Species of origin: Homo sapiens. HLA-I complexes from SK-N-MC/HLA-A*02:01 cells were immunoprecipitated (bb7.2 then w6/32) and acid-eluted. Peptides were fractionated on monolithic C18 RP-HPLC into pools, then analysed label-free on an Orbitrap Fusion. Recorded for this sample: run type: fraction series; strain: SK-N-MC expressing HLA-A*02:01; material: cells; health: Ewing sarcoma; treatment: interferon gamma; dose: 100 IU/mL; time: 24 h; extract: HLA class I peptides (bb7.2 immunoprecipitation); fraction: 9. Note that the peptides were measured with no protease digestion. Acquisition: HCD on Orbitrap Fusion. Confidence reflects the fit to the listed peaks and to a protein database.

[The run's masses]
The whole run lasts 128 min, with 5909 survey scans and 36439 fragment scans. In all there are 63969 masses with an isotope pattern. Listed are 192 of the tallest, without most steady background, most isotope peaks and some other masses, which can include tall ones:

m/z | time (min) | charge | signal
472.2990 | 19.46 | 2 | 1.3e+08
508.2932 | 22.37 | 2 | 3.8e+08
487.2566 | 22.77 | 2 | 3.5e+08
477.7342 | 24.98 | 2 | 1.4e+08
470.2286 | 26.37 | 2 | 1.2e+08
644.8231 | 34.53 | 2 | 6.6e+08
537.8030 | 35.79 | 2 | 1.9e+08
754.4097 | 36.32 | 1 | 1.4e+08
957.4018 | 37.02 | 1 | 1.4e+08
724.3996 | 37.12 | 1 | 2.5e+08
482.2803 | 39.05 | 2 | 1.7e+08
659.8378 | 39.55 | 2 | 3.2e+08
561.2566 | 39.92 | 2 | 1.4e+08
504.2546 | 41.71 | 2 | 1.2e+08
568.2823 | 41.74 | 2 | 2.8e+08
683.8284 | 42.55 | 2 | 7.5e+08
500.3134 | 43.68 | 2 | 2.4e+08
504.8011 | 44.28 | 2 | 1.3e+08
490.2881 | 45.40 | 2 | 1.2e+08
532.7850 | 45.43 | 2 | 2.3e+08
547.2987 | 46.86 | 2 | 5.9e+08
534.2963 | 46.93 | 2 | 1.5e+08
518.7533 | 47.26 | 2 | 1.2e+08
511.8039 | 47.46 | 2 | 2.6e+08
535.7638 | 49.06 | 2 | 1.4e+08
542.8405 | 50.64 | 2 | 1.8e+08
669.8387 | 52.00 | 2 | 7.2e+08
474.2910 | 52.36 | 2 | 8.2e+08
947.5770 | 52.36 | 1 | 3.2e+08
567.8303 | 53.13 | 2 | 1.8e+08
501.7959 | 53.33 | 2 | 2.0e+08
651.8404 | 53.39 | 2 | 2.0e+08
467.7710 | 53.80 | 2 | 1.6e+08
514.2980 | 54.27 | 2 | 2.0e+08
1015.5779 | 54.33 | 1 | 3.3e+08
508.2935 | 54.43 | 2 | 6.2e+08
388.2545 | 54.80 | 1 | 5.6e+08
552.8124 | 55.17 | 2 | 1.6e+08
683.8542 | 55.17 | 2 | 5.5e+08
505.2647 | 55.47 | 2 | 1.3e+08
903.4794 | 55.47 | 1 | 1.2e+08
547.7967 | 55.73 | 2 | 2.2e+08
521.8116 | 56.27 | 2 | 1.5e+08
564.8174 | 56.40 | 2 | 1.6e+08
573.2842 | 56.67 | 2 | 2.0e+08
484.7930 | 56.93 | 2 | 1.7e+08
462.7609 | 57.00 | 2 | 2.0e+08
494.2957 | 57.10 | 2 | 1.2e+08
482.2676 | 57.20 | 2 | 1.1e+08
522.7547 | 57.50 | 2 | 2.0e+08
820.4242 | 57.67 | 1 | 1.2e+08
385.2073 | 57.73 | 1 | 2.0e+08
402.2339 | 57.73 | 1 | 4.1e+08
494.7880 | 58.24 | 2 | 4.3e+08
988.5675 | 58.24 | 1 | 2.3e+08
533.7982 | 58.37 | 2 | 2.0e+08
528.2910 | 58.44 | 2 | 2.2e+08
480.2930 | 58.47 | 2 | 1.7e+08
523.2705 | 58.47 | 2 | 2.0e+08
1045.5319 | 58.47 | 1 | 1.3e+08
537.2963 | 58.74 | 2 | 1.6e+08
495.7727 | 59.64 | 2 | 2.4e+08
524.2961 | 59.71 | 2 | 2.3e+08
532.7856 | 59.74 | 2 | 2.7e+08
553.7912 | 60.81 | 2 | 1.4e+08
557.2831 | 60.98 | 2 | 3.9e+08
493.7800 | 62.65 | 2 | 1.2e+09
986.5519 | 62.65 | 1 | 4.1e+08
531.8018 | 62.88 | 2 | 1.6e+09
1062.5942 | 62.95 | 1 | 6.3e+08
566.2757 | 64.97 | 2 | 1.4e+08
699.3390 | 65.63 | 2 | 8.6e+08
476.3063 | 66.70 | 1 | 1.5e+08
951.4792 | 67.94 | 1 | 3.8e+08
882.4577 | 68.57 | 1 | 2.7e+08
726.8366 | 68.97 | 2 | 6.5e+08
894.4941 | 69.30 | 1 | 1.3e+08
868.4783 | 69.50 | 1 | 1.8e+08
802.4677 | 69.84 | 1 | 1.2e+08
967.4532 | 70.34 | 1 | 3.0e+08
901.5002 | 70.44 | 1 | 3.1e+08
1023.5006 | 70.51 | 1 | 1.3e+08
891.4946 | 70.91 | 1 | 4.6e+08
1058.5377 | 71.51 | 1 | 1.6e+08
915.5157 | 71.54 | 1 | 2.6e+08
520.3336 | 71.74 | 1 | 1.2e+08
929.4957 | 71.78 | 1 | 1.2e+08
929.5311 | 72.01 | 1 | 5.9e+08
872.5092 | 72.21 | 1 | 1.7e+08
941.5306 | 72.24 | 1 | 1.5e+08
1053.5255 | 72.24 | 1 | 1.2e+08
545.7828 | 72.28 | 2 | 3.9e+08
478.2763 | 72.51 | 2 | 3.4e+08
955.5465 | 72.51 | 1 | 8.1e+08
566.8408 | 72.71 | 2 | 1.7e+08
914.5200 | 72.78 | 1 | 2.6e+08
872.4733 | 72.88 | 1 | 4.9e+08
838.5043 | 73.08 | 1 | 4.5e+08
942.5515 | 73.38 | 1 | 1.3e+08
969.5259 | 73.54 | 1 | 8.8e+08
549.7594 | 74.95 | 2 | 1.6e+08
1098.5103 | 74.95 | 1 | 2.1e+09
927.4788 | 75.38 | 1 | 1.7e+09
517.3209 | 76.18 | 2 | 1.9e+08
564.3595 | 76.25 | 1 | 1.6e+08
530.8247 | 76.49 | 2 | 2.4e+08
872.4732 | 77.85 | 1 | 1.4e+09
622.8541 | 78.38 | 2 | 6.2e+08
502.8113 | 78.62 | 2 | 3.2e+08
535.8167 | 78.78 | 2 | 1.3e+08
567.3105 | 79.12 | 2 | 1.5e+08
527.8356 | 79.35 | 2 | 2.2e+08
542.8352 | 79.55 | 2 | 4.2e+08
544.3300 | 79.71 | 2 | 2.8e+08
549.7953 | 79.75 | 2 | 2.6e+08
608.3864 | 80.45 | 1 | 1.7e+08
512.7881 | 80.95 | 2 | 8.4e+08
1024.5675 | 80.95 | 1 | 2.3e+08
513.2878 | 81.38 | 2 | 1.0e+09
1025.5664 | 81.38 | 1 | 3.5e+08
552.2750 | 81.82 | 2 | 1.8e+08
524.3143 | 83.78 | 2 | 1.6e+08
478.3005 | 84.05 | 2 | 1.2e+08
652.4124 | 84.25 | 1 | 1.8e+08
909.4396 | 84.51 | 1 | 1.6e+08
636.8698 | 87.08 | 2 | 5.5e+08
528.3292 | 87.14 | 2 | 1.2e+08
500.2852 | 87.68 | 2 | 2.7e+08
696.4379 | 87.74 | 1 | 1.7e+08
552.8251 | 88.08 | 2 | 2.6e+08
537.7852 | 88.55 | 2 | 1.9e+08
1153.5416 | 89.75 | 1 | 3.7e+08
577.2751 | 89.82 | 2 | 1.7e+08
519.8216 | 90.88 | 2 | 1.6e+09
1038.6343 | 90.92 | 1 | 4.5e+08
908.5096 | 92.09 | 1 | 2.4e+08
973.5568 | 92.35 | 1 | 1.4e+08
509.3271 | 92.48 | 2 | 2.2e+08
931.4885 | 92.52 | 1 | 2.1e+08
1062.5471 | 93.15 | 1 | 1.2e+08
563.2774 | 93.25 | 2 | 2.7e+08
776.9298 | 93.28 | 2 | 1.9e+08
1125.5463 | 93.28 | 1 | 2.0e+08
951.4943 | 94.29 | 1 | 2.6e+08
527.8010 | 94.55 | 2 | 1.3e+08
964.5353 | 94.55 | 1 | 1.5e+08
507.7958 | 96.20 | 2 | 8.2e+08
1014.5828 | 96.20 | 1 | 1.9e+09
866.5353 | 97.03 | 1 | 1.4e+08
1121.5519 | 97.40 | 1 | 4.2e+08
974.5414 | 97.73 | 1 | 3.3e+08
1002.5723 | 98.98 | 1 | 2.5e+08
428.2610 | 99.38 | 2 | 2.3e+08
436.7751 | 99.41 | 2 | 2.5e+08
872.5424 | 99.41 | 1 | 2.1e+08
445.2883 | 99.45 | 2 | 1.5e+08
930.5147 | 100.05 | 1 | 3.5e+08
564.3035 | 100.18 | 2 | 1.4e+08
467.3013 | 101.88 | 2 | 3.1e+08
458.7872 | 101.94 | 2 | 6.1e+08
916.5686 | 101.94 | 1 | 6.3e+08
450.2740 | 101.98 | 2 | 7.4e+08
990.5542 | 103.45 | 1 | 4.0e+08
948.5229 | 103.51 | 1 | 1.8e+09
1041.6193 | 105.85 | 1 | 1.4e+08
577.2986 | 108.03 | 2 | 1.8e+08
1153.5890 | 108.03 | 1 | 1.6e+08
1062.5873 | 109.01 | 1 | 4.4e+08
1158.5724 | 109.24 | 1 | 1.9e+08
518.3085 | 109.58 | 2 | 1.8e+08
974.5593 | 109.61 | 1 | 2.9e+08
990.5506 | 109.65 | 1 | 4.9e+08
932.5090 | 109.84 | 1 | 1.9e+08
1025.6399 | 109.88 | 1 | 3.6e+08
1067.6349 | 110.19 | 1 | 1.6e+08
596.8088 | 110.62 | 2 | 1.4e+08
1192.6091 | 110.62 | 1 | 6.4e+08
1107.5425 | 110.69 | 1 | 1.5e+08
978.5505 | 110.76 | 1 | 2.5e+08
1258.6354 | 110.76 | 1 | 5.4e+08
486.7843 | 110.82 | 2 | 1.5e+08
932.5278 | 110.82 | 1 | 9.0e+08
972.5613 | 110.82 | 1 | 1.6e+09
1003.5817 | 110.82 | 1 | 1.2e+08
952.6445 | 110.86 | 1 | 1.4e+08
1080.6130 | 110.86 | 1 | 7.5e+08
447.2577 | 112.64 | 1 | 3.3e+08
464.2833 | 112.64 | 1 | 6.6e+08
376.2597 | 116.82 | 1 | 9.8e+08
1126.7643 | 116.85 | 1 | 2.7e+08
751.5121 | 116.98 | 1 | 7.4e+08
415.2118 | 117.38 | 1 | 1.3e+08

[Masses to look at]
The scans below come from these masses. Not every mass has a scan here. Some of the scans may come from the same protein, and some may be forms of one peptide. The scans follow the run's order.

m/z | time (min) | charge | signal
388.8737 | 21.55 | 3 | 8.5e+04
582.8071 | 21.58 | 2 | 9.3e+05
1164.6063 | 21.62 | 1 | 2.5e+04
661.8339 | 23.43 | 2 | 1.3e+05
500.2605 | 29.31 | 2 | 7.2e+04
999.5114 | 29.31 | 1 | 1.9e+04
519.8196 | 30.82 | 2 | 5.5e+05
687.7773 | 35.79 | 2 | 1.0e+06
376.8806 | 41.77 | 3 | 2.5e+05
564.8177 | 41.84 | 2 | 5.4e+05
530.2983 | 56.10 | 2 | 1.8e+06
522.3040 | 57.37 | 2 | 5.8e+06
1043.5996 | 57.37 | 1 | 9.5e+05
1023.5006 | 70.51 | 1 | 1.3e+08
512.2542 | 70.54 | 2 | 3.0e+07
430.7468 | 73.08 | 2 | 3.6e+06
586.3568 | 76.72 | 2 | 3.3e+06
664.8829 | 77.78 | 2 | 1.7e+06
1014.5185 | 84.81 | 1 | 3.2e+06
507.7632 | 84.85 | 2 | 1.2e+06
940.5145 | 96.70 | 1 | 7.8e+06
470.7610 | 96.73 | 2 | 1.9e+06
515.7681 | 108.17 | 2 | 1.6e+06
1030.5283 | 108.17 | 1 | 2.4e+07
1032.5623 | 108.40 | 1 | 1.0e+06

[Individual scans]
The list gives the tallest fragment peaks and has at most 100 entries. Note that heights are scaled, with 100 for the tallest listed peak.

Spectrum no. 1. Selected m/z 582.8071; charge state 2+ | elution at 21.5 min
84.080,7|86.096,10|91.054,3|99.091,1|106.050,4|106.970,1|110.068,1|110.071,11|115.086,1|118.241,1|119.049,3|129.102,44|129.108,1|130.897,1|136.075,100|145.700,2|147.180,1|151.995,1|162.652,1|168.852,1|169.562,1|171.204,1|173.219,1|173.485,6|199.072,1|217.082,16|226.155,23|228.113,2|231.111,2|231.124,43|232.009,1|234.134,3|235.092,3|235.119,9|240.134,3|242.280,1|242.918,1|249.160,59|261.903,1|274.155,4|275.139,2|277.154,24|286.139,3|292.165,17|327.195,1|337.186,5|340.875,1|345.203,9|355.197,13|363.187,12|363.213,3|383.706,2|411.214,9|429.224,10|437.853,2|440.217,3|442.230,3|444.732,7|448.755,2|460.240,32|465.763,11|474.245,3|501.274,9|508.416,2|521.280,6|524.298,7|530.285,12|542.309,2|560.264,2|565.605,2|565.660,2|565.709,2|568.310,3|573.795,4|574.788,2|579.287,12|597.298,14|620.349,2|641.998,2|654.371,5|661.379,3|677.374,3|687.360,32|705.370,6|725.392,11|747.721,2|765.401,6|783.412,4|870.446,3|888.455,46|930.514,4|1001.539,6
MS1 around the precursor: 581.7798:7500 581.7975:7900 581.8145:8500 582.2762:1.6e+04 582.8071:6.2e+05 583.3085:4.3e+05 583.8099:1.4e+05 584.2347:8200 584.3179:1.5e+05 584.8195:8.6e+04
Match: YLYKHPKES
Confidence: 0.99
Source protein: Protein IWS1 homolog (IWS1, Q96ST2)
Assigned peaks:
immonium K-NH3 84.080
immonium L/I 86.096
y1 106.050
immonium H 110.071
immonium Y 136.075
y2-H2O 217.082
int. PK 226.155
y2 235.092
int. HP 235.119
a2 249.160
b2 277.154
int. YK 292.165
int. PKE-H2O 337.186
int. PKE 355.197
y3 363.187
int. KHP 363.213
int. YKH 429.224
b3 440.217
y4-H2O 442.230
y7²⁺ 444.732
y4 460.240
b7²⁺ 465.763
y8²⁺ 501.274
b8-H2O²⁺ 521.280
b8²⁺ 530.285
int. LYKH 542.309
b4 568.310
precursor-H2O²⁺ 573.795
y5-H2O 579.287
y5 597.298
a5 677.374
b5-H2O 687.360
b5 705.370
y6 725.392
y7-H2O 870.446
y7 888.455
b7 930.514
y8 1001.539

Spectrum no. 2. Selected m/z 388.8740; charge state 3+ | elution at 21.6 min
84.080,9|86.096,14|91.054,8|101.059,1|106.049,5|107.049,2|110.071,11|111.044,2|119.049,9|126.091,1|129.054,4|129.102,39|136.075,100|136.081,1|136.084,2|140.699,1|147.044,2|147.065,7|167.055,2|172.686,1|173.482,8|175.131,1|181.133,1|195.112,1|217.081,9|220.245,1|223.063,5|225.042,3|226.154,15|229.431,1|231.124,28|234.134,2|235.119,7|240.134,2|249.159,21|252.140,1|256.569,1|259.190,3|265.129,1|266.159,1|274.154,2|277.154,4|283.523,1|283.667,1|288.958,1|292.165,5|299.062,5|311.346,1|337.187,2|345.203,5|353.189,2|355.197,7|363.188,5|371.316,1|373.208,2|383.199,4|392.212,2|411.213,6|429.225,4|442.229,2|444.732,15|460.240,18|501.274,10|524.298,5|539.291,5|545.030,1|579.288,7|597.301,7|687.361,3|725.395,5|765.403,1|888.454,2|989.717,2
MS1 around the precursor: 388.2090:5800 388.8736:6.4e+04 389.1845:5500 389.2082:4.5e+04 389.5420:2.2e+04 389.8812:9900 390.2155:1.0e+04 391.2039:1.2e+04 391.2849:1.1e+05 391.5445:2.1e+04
The same neutral mass as scan 1, in a different charge state and at about the same time. Recurring here: scan 1's y1, y3, y4, y5, y6, y7, y7²⁺ and y8²⁺.
Match: YLYKHPKES
Confidence: 0.99
Source protein: Protein IWS1 homolog (IWS1, Q96ST2)
Assigned peaks:
immonium K-NH3 84.080
immonium L/I 86.096
y1 106.049
immonium H 110.071
immonium Y 136.075
y2-H2O 217.081
int. PK 226.154
int. HP 235.119
a2 249.159
int. KH 266.159
b2 277.154
int. YK 292.165
int. PKE-H2O 337.187
b5²⁺ 353.189
int. PKE 355.197
y3 363.188
precursor-NH3³⁺ 383.199
int. YKH 429.225
y4-H2O 442.229
y7²⁺ 444.732
y4 460.240
y8²⁺ 501.274
y5-H2O 579.288
y5 597.301
b5-H2O 687.361
y6 725.395
y7 888.454

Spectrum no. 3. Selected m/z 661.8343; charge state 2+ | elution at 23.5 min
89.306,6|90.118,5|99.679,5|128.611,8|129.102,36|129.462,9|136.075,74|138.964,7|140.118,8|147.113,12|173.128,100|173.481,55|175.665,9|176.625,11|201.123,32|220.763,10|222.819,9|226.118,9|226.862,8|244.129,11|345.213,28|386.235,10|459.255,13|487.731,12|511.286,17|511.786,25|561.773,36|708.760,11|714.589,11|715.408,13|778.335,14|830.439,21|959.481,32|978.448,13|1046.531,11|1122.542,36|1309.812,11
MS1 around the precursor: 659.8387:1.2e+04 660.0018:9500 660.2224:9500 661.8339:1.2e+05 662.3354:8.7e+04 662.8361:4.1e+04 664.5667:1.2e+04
Match: SLYEDKQNPTK
Confidence: 0.99
Source protein: Zinc finger MYM-type protein 2 (ZMYM2, Q9UBW7)
Assigned peaks:
y1-H2O 129.102
immonium Y 136.075
y1 147.113
a2 173.128
b2 201.123
int. DK 244.129
y3 345.213
y4 459.255
y9²⁺ 561.773
y6 715.408
y7 830.439
y8 959.481
b8 978.448
y9 1122.542

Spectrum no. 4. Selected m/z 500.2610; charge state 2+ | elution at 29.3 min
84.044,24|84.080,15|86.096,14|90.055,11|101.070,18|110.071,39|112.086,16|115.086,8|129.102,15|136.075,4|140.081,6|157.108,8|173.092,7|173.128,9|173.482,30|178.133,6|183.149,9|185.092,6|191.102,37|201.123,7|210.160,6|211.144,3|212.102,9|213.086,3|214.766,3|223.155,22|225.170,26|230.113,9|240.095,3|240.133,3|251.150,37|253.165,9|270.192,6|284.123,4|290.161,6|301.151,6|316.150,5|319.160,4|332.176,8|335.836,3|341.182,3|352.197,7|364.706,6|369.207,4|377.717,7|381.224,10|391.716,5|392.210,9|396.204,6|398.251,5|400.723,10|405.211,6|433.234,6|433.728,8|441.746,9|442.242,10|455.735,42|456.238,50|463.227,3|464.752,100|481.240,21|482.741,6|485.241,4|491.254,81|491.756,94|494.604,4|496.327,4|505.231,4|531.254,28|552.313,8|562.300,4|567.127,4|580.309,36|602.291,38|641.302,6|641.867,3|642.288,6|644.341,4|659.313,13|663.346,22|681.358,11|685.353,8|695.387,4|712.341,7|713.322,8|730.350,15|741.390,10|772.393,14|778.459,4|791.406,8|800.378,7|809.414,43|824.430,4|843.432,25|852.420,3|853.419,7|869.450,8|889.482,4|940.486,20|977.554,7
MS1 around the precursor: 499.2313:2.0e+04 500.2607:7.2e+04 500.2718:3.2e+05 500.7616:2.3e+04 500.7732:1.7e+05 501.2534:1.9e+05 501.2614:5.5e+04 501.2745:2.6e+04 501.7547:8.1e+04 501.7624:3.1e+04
Match: HLTEVTQTA
Confidence: 0.99
Source protein: RCC1 and BTB domain-containing protein 1 (RCBTB1, Q8NDN9)
Assigned peaks:
immonium E-H2O 84.044
immonium L/I 86.096
y1 90.055
immonium Q 101.070
immonium H 110.071
y2-H2O 173.092
y2 191.102
a2 223.155
b2 251.150
y3-H2O 301.151
y3 319.160
b6-H2O²⁺ 332.176
b6²⁺ 341.182
b3 352.197
b7-H2O²⁺ 396.204
b7²⁺ 405.211
b8²⁺ 455.735
b4-H2O 463.227
b4 481.240
precursor-H2O²⁺ 491.254
precursor-H2O²⁺+i 491.756
a5 552.313
b5-H2O 562.300
b5 580.309
b6-H2O 663.346
b6 681.358
b7-H2O 791.406
b7 809.414

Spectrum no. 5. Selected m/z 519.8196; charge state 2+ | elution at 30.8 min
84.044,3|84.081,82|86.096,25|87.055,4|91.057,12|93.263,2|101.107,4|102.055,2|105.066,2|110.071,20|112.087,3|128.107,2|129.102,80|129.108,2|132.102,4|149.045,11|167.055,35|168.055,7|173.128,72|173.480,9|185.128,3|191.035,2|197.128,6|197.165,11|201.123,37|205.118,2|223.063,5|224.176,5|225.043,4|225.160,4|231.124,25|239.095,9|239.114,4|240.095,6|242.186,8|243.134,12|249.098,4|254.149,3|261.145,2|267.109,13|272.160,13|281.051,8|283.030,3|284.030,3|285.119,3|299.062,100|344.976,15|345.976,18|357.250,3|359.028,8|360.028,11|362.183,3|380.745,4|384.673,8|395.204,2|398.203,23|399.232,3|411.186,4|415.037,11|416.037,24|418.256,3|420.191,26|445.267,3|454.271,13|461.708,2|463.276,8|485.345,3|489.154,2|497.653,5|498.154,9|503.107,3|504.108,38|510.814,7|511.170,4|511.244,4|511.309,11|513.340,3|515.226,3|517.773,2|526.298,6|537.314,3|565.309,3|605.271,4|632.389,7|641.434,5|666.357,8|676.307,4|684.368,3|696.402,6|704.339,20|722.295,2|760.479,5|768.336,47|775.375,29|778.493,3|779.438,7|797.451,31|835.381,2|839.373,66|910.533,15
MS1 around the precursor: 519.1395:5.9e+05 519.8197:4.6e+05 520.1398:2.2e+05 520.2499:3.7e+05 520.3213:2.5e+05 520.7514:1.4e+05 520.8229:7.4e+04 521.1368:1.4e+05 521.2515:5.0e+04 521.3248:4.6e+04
Match: KLTGIKHEL
Confidence: 0.99
Source protein: Cofilin-1 (CFL1, P23528)
Assigned peaks:
immonium E-H2O 84.044
immonium K-NH3 84.081
immonium L/I 86.096
a1 101.107
immonium E 102.055
immonium H 110.071
y1 132.102
b2-H2O 224.176
b2-NH3 225.160
b2 242.186
y2-H2O 243.134
y2 261.145
b7-H2O²⁺ 380.745
y3 398.203
y7²⁺ 399.232
b8-H2O²⁺ 445.267
b8²⁺ 454.271
a5 485.345
precursor-H2O²⁺ 510.814
precursor-NH3²⁺ 511.309
b5 513.340
y4 526.298
b6 641.434
y6 696.402
b7-H2O 760.479
b7 778.493
y7-H2O 779.438
y7 797.451
y8 910.533

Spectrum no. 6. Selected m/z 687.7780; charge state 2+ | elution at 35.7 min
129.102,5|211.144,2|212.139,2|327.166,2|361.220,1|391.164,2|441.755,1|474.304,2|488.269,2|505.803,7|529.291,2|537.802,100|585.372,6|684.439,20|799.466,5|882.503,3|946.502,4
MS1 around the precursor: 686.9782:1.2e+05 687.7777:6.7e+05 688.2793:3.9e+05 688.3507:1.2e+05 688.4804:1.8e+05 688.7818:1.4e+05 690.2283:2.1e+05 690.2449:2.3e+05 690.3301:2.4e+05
Match: unknown

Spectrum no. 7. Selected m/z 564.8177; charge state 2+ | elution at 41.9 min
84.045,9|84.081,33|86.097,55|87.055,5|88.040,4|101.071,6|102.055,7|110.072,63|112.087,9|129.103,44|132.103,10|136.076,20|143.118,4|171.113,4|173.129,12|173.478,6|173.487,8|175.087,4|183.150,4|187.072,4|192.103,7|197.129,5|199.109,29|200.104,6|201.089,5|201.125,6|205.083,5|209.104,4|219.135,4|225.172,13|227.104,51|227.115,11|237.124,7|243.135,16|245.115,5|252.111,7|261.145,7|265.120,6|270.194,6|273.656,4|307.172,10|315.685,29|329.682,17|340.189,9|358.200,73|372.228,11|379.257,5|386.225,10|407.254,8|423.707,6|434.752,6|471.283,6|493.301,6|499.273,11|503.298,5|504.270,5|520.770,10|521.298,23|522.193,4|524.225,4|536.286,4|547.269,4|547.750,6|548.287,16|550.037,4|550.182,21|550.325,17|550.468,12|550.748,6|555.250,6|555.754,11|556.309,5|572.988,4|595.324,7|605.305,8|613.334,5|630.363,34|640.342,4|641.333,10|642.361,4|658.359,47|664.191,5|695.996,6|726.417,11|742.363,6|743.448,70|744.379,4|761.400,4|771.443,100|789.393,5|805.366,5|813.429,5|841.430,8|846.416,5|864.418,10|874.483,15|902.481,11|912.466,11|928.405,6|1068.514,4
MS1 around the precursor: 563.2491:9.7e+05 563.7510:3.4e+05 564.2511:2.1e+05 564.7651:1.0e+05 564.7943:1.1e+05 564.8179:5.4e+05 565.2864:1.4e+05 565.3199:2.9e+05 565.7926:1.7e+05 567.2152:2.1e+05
Match: RIHNHLPEI
Confidence: 0.99
Source protein: Mitochondrial inner membrane protein OXA1L (OXA1L, Q15070)
Assigned peaks:
immonium E-H2O 84.045
immonium L/I 86.097
immonium N 87.055
immonium E 102.055
immonium H 110.072
immonium R-NH3 112.087
y1 132.103
y2-H2O 243.135
y2 261.145
b2 270.194
b5²⁺ 329.682
y3-H2O 340.189
y3 358.200
a3 379.257
b6²⁺ 386.225
b3 407.254
b7²⁺ 434.752
y4 471.283
a4 493.301
b8²⁺ 499.273
b4-NH3 504.270
b4 521.298
precursor-NH3²⁺ 556.309
a5 630.363
b5-H2O 640.342
b5-NH3 641.333
b5 658.359
a6 743.448
b6 771.443
y7-H2O 841.430

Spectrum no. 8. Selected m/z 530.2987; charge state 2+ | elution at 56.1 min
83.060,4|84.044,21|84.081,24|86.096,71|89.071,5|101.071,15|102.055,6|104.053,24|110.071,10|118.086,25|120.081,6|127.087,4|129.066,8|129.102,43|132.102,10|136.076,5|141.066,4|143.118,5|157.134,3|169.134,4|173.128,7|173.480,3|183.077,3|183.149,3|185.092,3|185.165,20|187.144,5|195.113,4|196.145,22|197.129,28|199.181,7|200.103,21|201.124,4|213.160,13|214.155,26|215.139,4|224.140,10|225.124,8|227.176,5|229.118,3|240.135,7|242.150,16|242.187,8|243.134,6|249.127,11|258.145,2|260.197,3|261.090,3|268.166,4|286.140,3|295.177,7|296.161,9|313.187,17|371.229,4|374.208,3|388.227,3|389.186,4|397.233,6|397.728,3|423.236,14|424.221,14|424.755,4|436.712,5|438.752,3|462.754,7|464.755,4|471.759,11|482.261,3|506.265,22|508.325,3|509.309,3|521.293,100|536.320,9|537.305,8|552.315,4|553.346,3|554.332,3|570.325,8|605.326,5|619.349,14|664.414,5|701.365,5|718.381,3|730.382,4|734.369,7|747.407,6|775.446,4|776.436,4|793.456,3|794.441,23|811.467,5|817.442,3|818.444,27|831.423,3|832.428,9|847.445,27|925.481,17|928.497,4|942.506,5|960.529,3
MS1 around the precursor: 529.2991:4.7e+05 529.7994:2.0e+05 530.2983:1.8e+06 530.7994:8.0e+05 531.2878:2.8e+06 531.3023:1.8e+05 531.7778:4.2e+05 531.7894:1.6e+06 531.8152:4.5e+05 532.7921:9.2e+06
Match: QLAQIKEMV
Confidence: 0.99
Source protein: Transitional endoplasmic reticulum ATPase (VCP, P55072)
Assigned peaks:
immonium E-H2O 84.044
immonium K-NH3 84.081
immonium L/I 86.096
a1 101.071
immonium E 102.055
immonium M 104.053
y1 118.086
int. AQ 200.103
a2 214.155
b2-H2O 224.140
b2-NH3 225.124
int. KE-H2O 240.135
b2 242.150
int. IK 242.187
y2 249.127
int. KE 258.145
int. EM 261.090
b3-H2O 295.177
b3-NH3 296.161
b3 313.187
int. IKE 371.229
y6²⁺ 374.208
int. KEM 389.186
b7-H2O²⁺ 397.233
b7-NH3²⁺ 397.728
b4-H2O 423.236
b4-NH3 424.221
b8-H2O²⁺ 462.754
b8²⁺ 471.759
y4 506.265
precursor-H2O²⁺ 521.293
b5-H2O 536.320
b5-NH3 537.305
b5 554.332
y5 619.349
b6-H2O 664.414
y6-NH3 730.382
y6 747.407
b7-H2O 793.456
b7-NH3 794.441
b7 811.467
y7 818.444
b8-NH3 925.481
b8 942.506

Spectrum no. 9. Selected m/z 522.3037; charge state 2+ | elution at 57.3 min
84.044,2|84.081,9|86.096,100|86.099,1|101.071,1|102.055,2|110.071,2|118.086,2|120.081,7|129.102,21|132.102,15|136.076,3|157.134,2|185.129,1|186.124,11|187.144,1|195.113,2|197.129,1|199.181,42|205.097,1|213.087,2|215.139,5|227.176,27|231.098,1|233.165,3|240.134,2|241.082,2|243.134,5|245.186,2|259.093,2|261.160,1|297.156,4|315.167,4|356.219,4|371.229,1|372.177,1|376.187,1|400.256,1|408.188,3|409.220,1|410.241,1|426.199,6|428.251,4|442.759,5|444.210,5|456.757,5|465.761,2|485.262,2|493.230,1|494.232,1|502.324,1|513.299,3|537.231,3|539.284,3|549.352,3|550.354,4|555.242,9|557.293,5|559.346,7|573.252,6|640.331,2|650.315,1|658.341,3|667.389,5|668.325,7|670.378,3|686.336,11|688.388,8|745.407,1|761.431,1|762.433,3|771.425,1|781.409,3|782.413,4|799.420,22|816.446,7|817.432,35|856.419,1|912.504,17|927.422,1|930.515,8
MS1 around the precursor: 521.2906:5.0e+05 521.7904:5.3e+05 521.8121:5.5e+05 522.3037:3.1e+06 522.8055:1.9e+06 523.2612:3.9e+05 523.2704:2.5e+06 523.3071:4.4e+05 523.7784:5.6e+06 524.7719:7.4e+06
Match: ILEEGKEIL
Confidence: 0.85
Also possible: LLEEAKDLL (prob. 0.10)
Source protein: Cofilin-1 (CFL1, P23528)
Assigned peaks under the best match:
immonium E-H2O 84.044
immonium K-NH3 84.081
immonium L/I 86.096
immonium E 102.055
y1 132.102
int. GK 186.124
a2 199.181
int. LE-CO 215.139
b2 227.176
int. EE-CO 231.098
int. EE-H2O 241.082
int. LE 243.134
y2 245.186
int. EE 259.093
int. EGK-H2O 297.156
int. EGK 315.167
b3 356.219
int. KEI 371.229
int. LEE 372.177
y7²⁺ 409.220
int. GKEI 428.251
int. EEGK 444.210
b8²⁺ 456.757
y8²⁺ 465.761
b4 485.262
y4 502.324
precursor-H2O²⁺ 513.299
y5 559.346
b6 670.378
y6 688.388
a7 771.425
b7-H2O 781.409
b7 799.420
y7 817.432
b8 912.504
y8 930.515

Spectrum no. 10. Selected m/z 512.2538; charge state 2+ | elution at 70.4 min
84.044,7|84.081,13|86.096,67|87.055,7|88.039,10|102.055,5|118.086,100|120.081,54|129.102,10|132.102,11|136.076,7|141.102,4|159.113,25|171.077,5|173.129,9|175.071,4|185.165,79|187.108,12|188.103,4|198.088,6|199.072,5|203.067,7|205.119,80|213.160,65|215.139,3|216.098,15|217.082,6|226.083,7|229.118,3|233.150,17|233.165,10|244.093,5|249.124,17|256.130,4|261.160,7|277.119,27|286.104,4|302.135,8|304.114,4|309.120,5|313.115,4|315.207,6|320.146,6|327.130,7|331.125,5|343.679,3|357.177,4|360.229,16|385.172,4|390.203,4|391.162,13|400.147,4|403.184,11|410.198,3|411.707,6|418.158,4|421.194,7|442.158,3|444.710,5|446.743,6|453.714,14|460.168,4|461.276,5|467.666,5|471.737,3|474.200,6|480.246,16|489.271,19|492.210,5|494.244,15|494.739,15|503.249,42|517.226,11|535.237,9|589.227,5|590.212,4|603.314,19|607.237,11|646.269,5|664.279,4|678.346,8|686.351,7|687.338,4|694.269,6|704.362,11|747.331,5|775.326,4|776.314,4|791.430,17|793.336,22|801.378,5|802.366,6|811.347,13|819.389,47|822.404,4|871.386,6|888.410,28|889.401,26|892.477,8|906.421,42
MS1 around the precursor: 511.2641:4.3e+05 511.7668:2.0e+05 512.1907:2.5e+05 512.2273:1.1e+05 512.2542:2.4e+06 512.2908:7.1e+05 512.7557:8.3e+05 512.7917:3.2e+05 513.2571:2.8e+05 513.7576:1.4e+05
Match: VLFENTDSV
Confidence: 0.99
Source protein: RNA-binding protein 34 (RBM34, P42696)
Assigned peaks:
immonium E-H2O 84.044
immonium L/I 86.096
immonium N 87.055
immonium D 88.039
immonium E 102.055
y1 118.086
immonium F 120.081
int. DS-CO 175.071
a2 185.165
y2-H2O 187.108
int. NT-CO 188.103
int. NT-H2O 198.088
int. TD-H2O 199.072
int. DS 203.067
y2 205.119
b2 213.160
int. NT 216.098
int. TD 217.082
int. EN-H2O 226.083
int. LF-CO 233.165
int. EN 244.093
int. FE-CO 249.124
int. LF 261.160
int. FE 277.119
int. TDS-H2O 286.104
y3-H2O 302.135
int. TDS 304.114
int. NTD-H2O 313.115
y3 320.146
int. NTD 331.125
b3 360.229
int. LFE 390.203
int. FEN 391.162
y4-H2O 403.184
int. NTDS 418.158
y4 421.194
int. ENTD 460.168
a4 461.276
b4 489.271
int. FENT 492.210
precursor-H2O²⁺ 503.249
y5-H2O 517.226
y5 535.237
b5 603.314
y6-H2O 646.269
y6 664.279
b6-H2O 686.351
b6-NH3 687.338
b6 704.362
y7-H2O 793.336
b7-H2O 801.378
b7-NH3 802.366
y7 811.347
b7 819.389
b8-H2O 888.410
b8-NH3 889.401
b8 906.421

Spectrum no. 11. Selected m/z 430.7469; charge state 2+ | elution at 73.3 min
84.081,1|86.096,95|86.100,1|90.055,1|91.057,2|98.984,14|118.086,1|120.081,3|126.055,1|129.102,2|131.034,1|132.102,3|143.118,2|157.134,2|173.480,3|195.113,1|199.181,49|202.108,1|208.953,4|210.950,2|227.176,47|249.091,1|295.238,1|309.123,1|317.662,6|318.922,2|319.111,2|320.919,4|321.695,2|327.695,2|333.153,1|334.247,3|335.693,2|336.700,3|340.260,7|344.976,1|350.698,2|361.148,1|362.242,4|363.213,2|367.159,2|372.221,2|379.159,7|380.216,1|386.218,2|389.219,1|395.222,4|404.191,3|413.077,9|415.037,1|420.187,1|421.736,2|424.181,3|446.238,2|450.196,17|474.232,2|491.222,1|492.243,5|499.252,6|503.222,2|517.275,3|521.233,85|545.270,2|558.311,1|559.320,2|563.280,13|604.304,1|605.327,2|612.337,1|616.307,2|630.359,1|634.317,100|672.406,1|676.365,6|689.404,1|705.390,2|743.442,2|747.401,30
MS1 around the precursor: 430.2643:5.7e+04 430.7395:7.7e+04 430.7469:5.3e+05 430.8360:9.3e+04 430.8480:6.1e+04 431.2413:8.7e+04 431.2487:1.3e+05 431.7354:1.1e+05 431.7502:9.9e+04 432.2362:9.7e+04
Match: no confident match

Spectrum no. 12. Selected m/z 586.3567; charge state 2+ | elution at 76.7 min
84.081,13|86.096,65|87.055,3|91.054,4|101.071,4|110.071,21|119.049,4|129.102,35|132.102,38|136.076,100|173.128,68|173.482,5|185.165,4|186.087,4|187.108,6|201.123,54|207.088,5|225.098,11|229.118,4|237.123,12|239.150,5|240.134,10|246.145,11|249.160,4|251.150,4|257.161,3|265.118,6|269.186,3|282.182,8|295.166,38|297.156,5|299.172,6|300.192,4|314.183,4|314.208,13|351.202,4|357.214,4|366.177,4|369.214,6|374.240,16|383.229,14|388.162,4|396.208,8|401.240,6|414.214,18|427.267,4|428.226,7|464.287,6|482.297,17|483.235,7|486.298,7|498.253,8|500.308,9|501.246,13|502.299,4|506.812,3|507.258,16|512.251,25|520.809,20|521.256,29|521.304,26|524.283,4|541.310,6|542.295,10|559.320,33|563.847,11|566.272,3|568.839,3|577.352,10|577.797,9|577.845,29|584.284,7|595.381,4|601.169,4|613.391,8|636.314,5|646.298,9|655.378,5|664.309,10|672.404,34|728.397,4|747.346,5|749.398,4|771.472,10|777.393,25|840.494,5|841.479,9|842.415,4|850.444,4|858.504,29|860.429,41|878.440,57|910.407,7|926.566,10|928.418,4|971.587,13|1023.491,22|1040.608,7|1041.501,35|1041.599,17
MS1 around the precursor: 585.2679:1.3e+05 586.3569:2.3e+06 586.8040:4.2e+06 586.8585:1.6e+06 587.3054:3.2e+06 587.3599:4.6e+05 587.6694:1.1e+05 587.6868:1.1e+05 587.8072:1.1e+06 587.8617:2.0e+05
Match: ISLSVLKANNI
Confidence: 0.75
Assigned peaks:
immonium K-NH3 84.081
immonium L/I 86.096
immonium N 87.055
y1 132.102
a2 173.128
int. AN 186.087
int. SV 187.108
b2 201.123
y2-NH3 229.118
y2 246.145
int. LSV-H2O 282.182
int. LSV 300.192
int. KAN 314.183
b3 314.208
b4-H2O 383.229
b4 401.240
int. LKAN 427.267
int. KANN 428.226
b5-H2O 482.297
y9²⁺ 486.298
b5 500.308
b10²⁺ 520.809
y10-NH3²⁺ 521.304
y5-NH3 542.295
y5 559.320
precursor-H2O²⁺ 577.352
precursor-NH3²⁺ 577.845
b6-H2O 595.381
b6 613.391
y6-NH3 655.378
y6 672.404
y7 771.472
y8-H2O 840.494
y8-NH3 841.479
y8 858.504
b9 926.566
y9 971.587
b10 1040.608
y10-NH3 1041.599
Apparently also in the isolation window: YLHSYLTYI, charge 2, m/z 586.80; its peaks: y2 295.166, b3 414.214, b4 501.246, b5 664.309, b6 777.393, b7 878.440, b8 1041.501

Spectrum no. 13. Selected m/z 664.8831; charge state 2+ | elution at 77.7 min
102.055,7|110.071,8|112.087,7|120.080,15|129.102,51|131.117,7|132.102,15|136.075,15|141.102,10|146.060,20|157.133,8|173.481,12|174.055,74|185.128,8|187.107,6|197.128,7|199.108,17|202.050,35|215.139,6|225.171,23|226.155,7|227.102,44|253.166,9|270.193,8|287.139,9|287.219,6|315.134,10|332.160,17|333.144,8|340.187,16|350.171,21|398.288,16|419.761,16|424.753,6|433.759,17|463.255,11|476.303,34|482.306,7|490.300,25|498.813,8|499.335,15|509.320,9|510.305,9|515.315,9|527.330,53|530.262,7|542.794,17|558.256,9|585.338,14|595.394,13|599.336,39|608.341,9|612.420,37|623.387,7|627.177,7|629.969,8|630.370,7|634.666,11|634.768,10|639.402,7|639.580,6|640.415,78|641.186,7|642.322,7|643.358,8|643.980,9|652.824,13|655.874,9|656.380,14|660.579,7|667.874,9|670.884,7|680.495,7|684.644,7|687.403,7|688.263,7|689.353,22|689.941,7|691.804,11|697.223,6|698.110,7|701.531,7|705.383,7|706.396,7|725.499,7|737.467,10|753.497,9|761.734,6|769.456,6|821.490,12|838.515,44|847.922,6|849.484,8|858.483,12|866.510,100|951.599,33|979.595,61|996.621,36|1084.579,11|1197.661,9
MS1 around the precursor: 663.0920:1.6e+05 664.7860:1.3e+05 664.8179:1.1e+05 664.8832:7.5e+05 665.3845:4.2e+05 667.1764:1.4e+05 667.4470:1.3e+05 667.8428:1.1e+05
Match: unidentified

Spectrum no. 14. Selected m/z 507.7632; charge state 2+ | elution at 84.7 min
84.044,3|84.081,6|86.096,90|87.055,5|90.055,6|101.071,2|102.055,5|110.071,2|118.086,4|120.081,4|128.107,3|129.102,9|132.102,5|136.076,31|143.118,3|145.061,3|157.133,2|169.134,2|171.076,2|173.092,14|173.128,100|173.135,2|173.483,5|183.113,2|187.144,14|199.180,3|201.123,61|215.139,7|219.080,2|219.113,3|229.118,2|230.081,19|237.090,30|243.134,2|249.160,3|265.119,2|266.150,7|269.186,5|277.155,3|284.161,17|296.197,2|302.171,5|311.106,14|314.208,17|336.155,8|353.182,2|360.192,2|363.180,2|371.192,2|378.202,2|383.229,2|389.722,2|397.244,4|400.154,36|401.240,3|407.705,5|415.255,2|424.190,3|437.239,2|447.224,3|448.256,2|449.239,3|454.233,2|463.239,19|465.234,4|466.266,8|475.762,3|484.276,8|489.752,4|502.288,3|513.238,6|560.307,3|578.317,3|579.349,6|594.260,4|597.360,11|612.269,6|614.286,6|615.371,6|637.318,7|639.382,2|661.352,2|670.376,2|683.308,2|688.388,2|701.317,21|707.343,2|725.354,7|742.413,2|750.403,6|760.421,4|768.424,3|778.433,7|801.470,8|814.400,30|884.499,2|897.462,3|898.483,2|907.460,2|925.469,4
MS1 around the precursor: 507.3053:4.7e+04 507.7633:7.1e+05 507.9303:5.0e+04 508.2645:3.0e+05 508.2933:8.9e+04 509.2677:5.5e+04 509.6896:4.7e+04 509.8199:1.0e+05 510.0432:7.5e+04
Match: SLISTIYM(ox)A
Confidence: 0.99
Source protein: Claudin domain-containing protein 1 (CLDND1, Q9NY35)
Assigned peaks:
immonium L/I 86.096
y1 90.055
immonium Y 136.076
y2-CH4SO 173.092
a2 173.128
b2-H2O 183.113
int. TI-CO 187.144
b2 201.123
int. TI 215.139
y2-H2O 219.080
y2 237.090
int. IY-CO 249.160
int. IY 277.155
int. IST-H2O 284.161
b3-H2O 296.197
int. IST 302.171
int. YM(ox) 311.106
b3 314.208
y3-CH4SO 336.155
int. TIY-H2O 360.192
int. TIY 378.202
b4-H2O 383.229
y3 400.154
b4 401.240
int. LIST 415.255
int. IYM(ox) 424.190
y4-CH4SO 449.239
int. STIY 465.234
precursor-CH4SO²⁺ 475.762
b5-H2O 484.276
b5 502.288
y4 513.238
b6-H2O 597.360
y5 614.286
b6 615.371
y6-CH4SO 637.318
y6-H2O 683.308
y6 701.317
y7-CH4SO 750.403
b7-H2O 760.421
b7 778.433
y7 814.400
b8-H2O 907.460
b8 925.469

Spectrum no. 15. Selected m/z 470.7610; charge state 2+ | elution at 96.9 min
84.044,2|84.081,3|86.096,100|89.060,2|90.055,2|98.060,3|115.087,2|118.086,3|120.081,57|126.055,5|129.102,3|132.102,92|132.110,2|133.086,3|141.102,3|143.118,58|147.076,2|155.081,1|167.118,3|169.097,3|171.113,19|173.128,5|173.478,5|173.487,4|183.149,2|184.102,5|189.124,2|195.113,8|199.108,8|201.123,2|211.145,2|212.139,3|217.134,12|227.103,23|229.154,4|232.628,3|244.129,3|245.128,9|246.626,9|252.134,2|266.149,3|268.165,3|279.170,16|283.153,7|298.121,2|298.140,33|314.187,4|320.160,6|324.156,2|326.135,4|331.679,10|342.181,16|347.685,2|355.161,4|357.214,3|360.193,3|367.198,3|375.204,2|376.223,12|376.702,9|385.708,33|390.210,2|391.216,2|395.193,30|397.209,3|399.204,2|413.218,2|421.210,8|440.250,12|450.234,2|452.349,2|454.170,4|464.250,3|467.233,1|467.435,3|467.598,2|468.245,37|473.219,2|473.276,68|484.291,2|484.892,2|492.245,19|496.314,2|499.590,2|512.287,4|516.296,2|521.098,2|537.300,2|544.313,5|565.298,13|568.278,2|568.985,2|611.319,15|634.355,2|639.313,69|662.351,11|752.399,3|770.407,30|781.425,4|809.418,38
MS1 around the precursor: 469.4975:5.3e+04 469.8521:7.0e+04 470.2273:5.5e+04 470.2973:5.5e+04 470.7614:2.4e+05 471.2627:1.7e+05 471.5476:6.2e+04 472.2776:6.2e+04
Match: GLPEAPPFL
Confidence: 0.99
Source protein: snRNA-activating protein complex subunit 4 (SNAPC4, Q5SXM2)
Assigned peaks:
immonium E-H2O 84.044
immonium L/I 86.096
immonium F 120.081
y1 132.102
int. AP-CO 141.102
a2 143.118
int. PP-CO 167.118
int. AP 169.097
b2 171.113
int. LP-CO 183.149
int. PP 195.113
int. PE-CO 199.108
int. LP 211.145
int. PF-CO 217.134
int. PE 227.103
int. PF 245.128
int. APP 266.149
b3 268.165
y2 279.170
int. PEA 298.140
int. PPF 342.181
y3 376.223
int. PEAP 395.193
b4 397.209
int. APPF 413.218
a5 440.250
b5-H2O 450.234
b5 468.245
y4 473.276
int. PEAPP 492.245
a6 537.300
y5 544.313
b6 565.298
a7 634.355
int. PEAPPF 639.313
b7 662.351
y7-H2O 752.399
y7 770.407
a8 781.425
b8 809.418

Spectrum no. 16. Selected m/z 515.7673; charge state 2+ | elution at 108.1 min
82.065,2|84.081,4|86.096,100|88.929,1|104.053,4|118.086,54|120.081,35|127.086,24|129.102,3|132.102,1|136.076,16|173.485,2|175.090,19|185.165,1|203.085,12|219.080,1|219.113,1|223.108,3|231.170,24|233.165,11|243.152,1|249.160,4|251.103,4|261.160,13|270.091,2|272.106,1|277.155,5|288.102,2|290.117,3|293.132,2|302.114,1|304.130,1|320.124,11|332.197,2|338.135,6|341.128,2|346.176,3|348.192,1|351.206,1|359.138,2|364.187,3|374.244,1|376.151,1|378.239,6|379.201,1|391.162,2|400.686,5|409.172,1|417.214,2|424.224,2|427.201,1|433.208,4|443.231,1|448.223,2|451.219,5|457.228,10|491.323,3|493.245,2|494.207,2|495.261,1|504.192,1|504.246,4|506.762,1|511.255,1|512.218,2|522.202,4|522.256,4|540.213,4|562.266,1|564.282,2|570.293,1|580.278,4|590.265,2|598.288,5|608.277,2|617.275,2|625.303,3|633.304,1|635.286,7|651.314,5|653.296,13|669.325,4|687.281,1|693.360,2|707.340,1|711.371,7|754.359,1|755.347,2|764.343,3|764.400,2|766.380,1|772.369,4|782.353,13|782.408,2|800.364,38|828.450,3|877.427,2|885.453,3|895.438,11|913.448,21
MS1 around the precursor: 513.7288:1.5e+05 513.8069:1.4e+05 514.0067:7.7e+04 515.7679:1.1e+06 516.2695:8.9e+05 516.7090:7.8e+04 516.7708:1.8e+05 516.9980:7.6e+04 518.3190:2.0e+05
Match: AMSSYLFIV
Confidence: 0.99
Source protein: Sodium-coupled neutral amino acid symporter 2 (SLC38A2, Q96QD8)
Assigned peaks:
immonium L/I 86.096
immonium M 104.053
y1 118.086
immonium F 120.081
immonium Y 136.076
a2 175.090
b2 203.085
int. MS 219.080
int. SY-CO 223.108
y2 231.170
int. LF-CO 233.165
int. YL-CO 249.160
int. SY 251.103
int. LF 261.160
b3-H2O 272.106
int. YL 277.155
b3 290.117
int. SSY-H2O 320.124
int. SSY 338.135
int. SYL-H2O 346.176
b4-H2O 359.138
int. SYL 364.187
int. LFI 374.244
y3 378.239
int. YLF 424.224
int. SSYL 451.219
y4 491.323
precursor-H2O²⁺ 506.762
int. SYLF 511.255
a5 512.218
b5-H2O 522.202
b5 540.213
a6 625.303
b6-H2O 635.286
b6 653.296
a7 772.369
b7-H2O 782.353
b7 800.364
y7 828.450
a8 885.453
b8-H2O 895.438
b8 913.448

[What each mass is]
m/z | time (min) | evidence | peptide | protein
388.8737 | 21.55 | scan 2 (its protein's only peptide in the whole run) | YLYKHPKES | IWS1 (rests on one peptide)
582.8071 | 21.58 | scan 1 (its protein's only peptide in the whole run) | YLYKHPKES | IWS1 (rests on one peptide)
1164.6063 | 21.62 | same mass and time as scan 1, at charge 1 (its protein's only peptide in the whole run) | YLYKHPKES | IWS1 (rests on one peptide)
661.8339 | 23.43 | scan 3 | SLYEDKQNPTK | ZMYM2
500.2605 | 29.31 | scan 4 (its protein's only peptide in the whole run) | HLTEVTQTA | RCBTB1 (rests on one peptide)
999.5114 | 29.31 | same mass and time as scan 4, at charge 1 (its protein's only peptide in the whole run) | HLTEVTQTA | RCBTB1 (rests on one peptide)
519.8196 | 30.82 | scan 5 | KLTGIKHEL | CFL1
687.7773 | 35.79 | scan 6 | not assigned | -
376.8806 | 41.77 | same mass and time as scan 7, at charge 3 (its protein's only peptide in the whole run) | RIHNHLPEI | OXA1L (rests on one peptide)
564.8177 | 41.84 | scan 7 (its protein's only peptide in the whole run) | RIHNHLPEI | OXA1L (rests on one peptide)
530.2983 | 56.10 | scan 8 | QLAQIKEMV | VCP
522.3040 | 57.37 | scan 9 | ILEEGKEIL | CFL1
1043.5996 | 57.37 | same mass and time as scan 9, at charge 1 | ILEEGKEIL | CFL1
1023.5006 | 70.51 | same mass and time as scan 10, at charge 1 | VLFENTDSV | RBM34
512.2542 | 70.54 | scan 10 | VLFENTDSV | RBM34
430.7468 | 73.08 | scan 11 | not assigned | -
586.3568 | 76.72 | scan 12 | ISLSVLKANNI (uncertain) | -
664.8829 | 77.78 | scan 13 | not assigned | -
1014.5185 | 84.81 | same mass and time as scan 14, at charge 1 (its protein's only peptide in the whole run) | SLISTIYM(ox)A | CLDND1 (rests on one peptide)
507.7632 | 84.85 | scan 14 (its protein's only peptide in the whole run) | SLISTIYM(ox)A | CLDND1 (rests on one peptide)
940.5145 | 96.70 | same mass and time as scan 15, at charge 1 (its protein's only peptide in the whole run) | GLPEAPPFL | SNAPC4 (rests on one peptide)
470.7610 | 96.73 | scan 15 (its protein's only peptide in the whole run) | GLPEAPPFL | SNAPC4 (rests on one peptide)
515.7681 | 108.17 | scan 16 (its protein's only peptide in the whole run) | AMSSYLFIV | SLC38A2 (rests on one peptide)
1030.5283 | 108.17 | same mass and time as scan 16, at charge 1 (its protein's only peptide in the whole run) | AMSSYLFIV | SLC38A2 (rests on one peptide)
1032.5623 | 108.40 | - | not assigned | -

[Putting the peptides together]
- Scans 5 and 9: 2 peptides of Cofilin-1 (CFL1, P23528). These scans cover residues 48-56 and 127-135 of its 166 residues.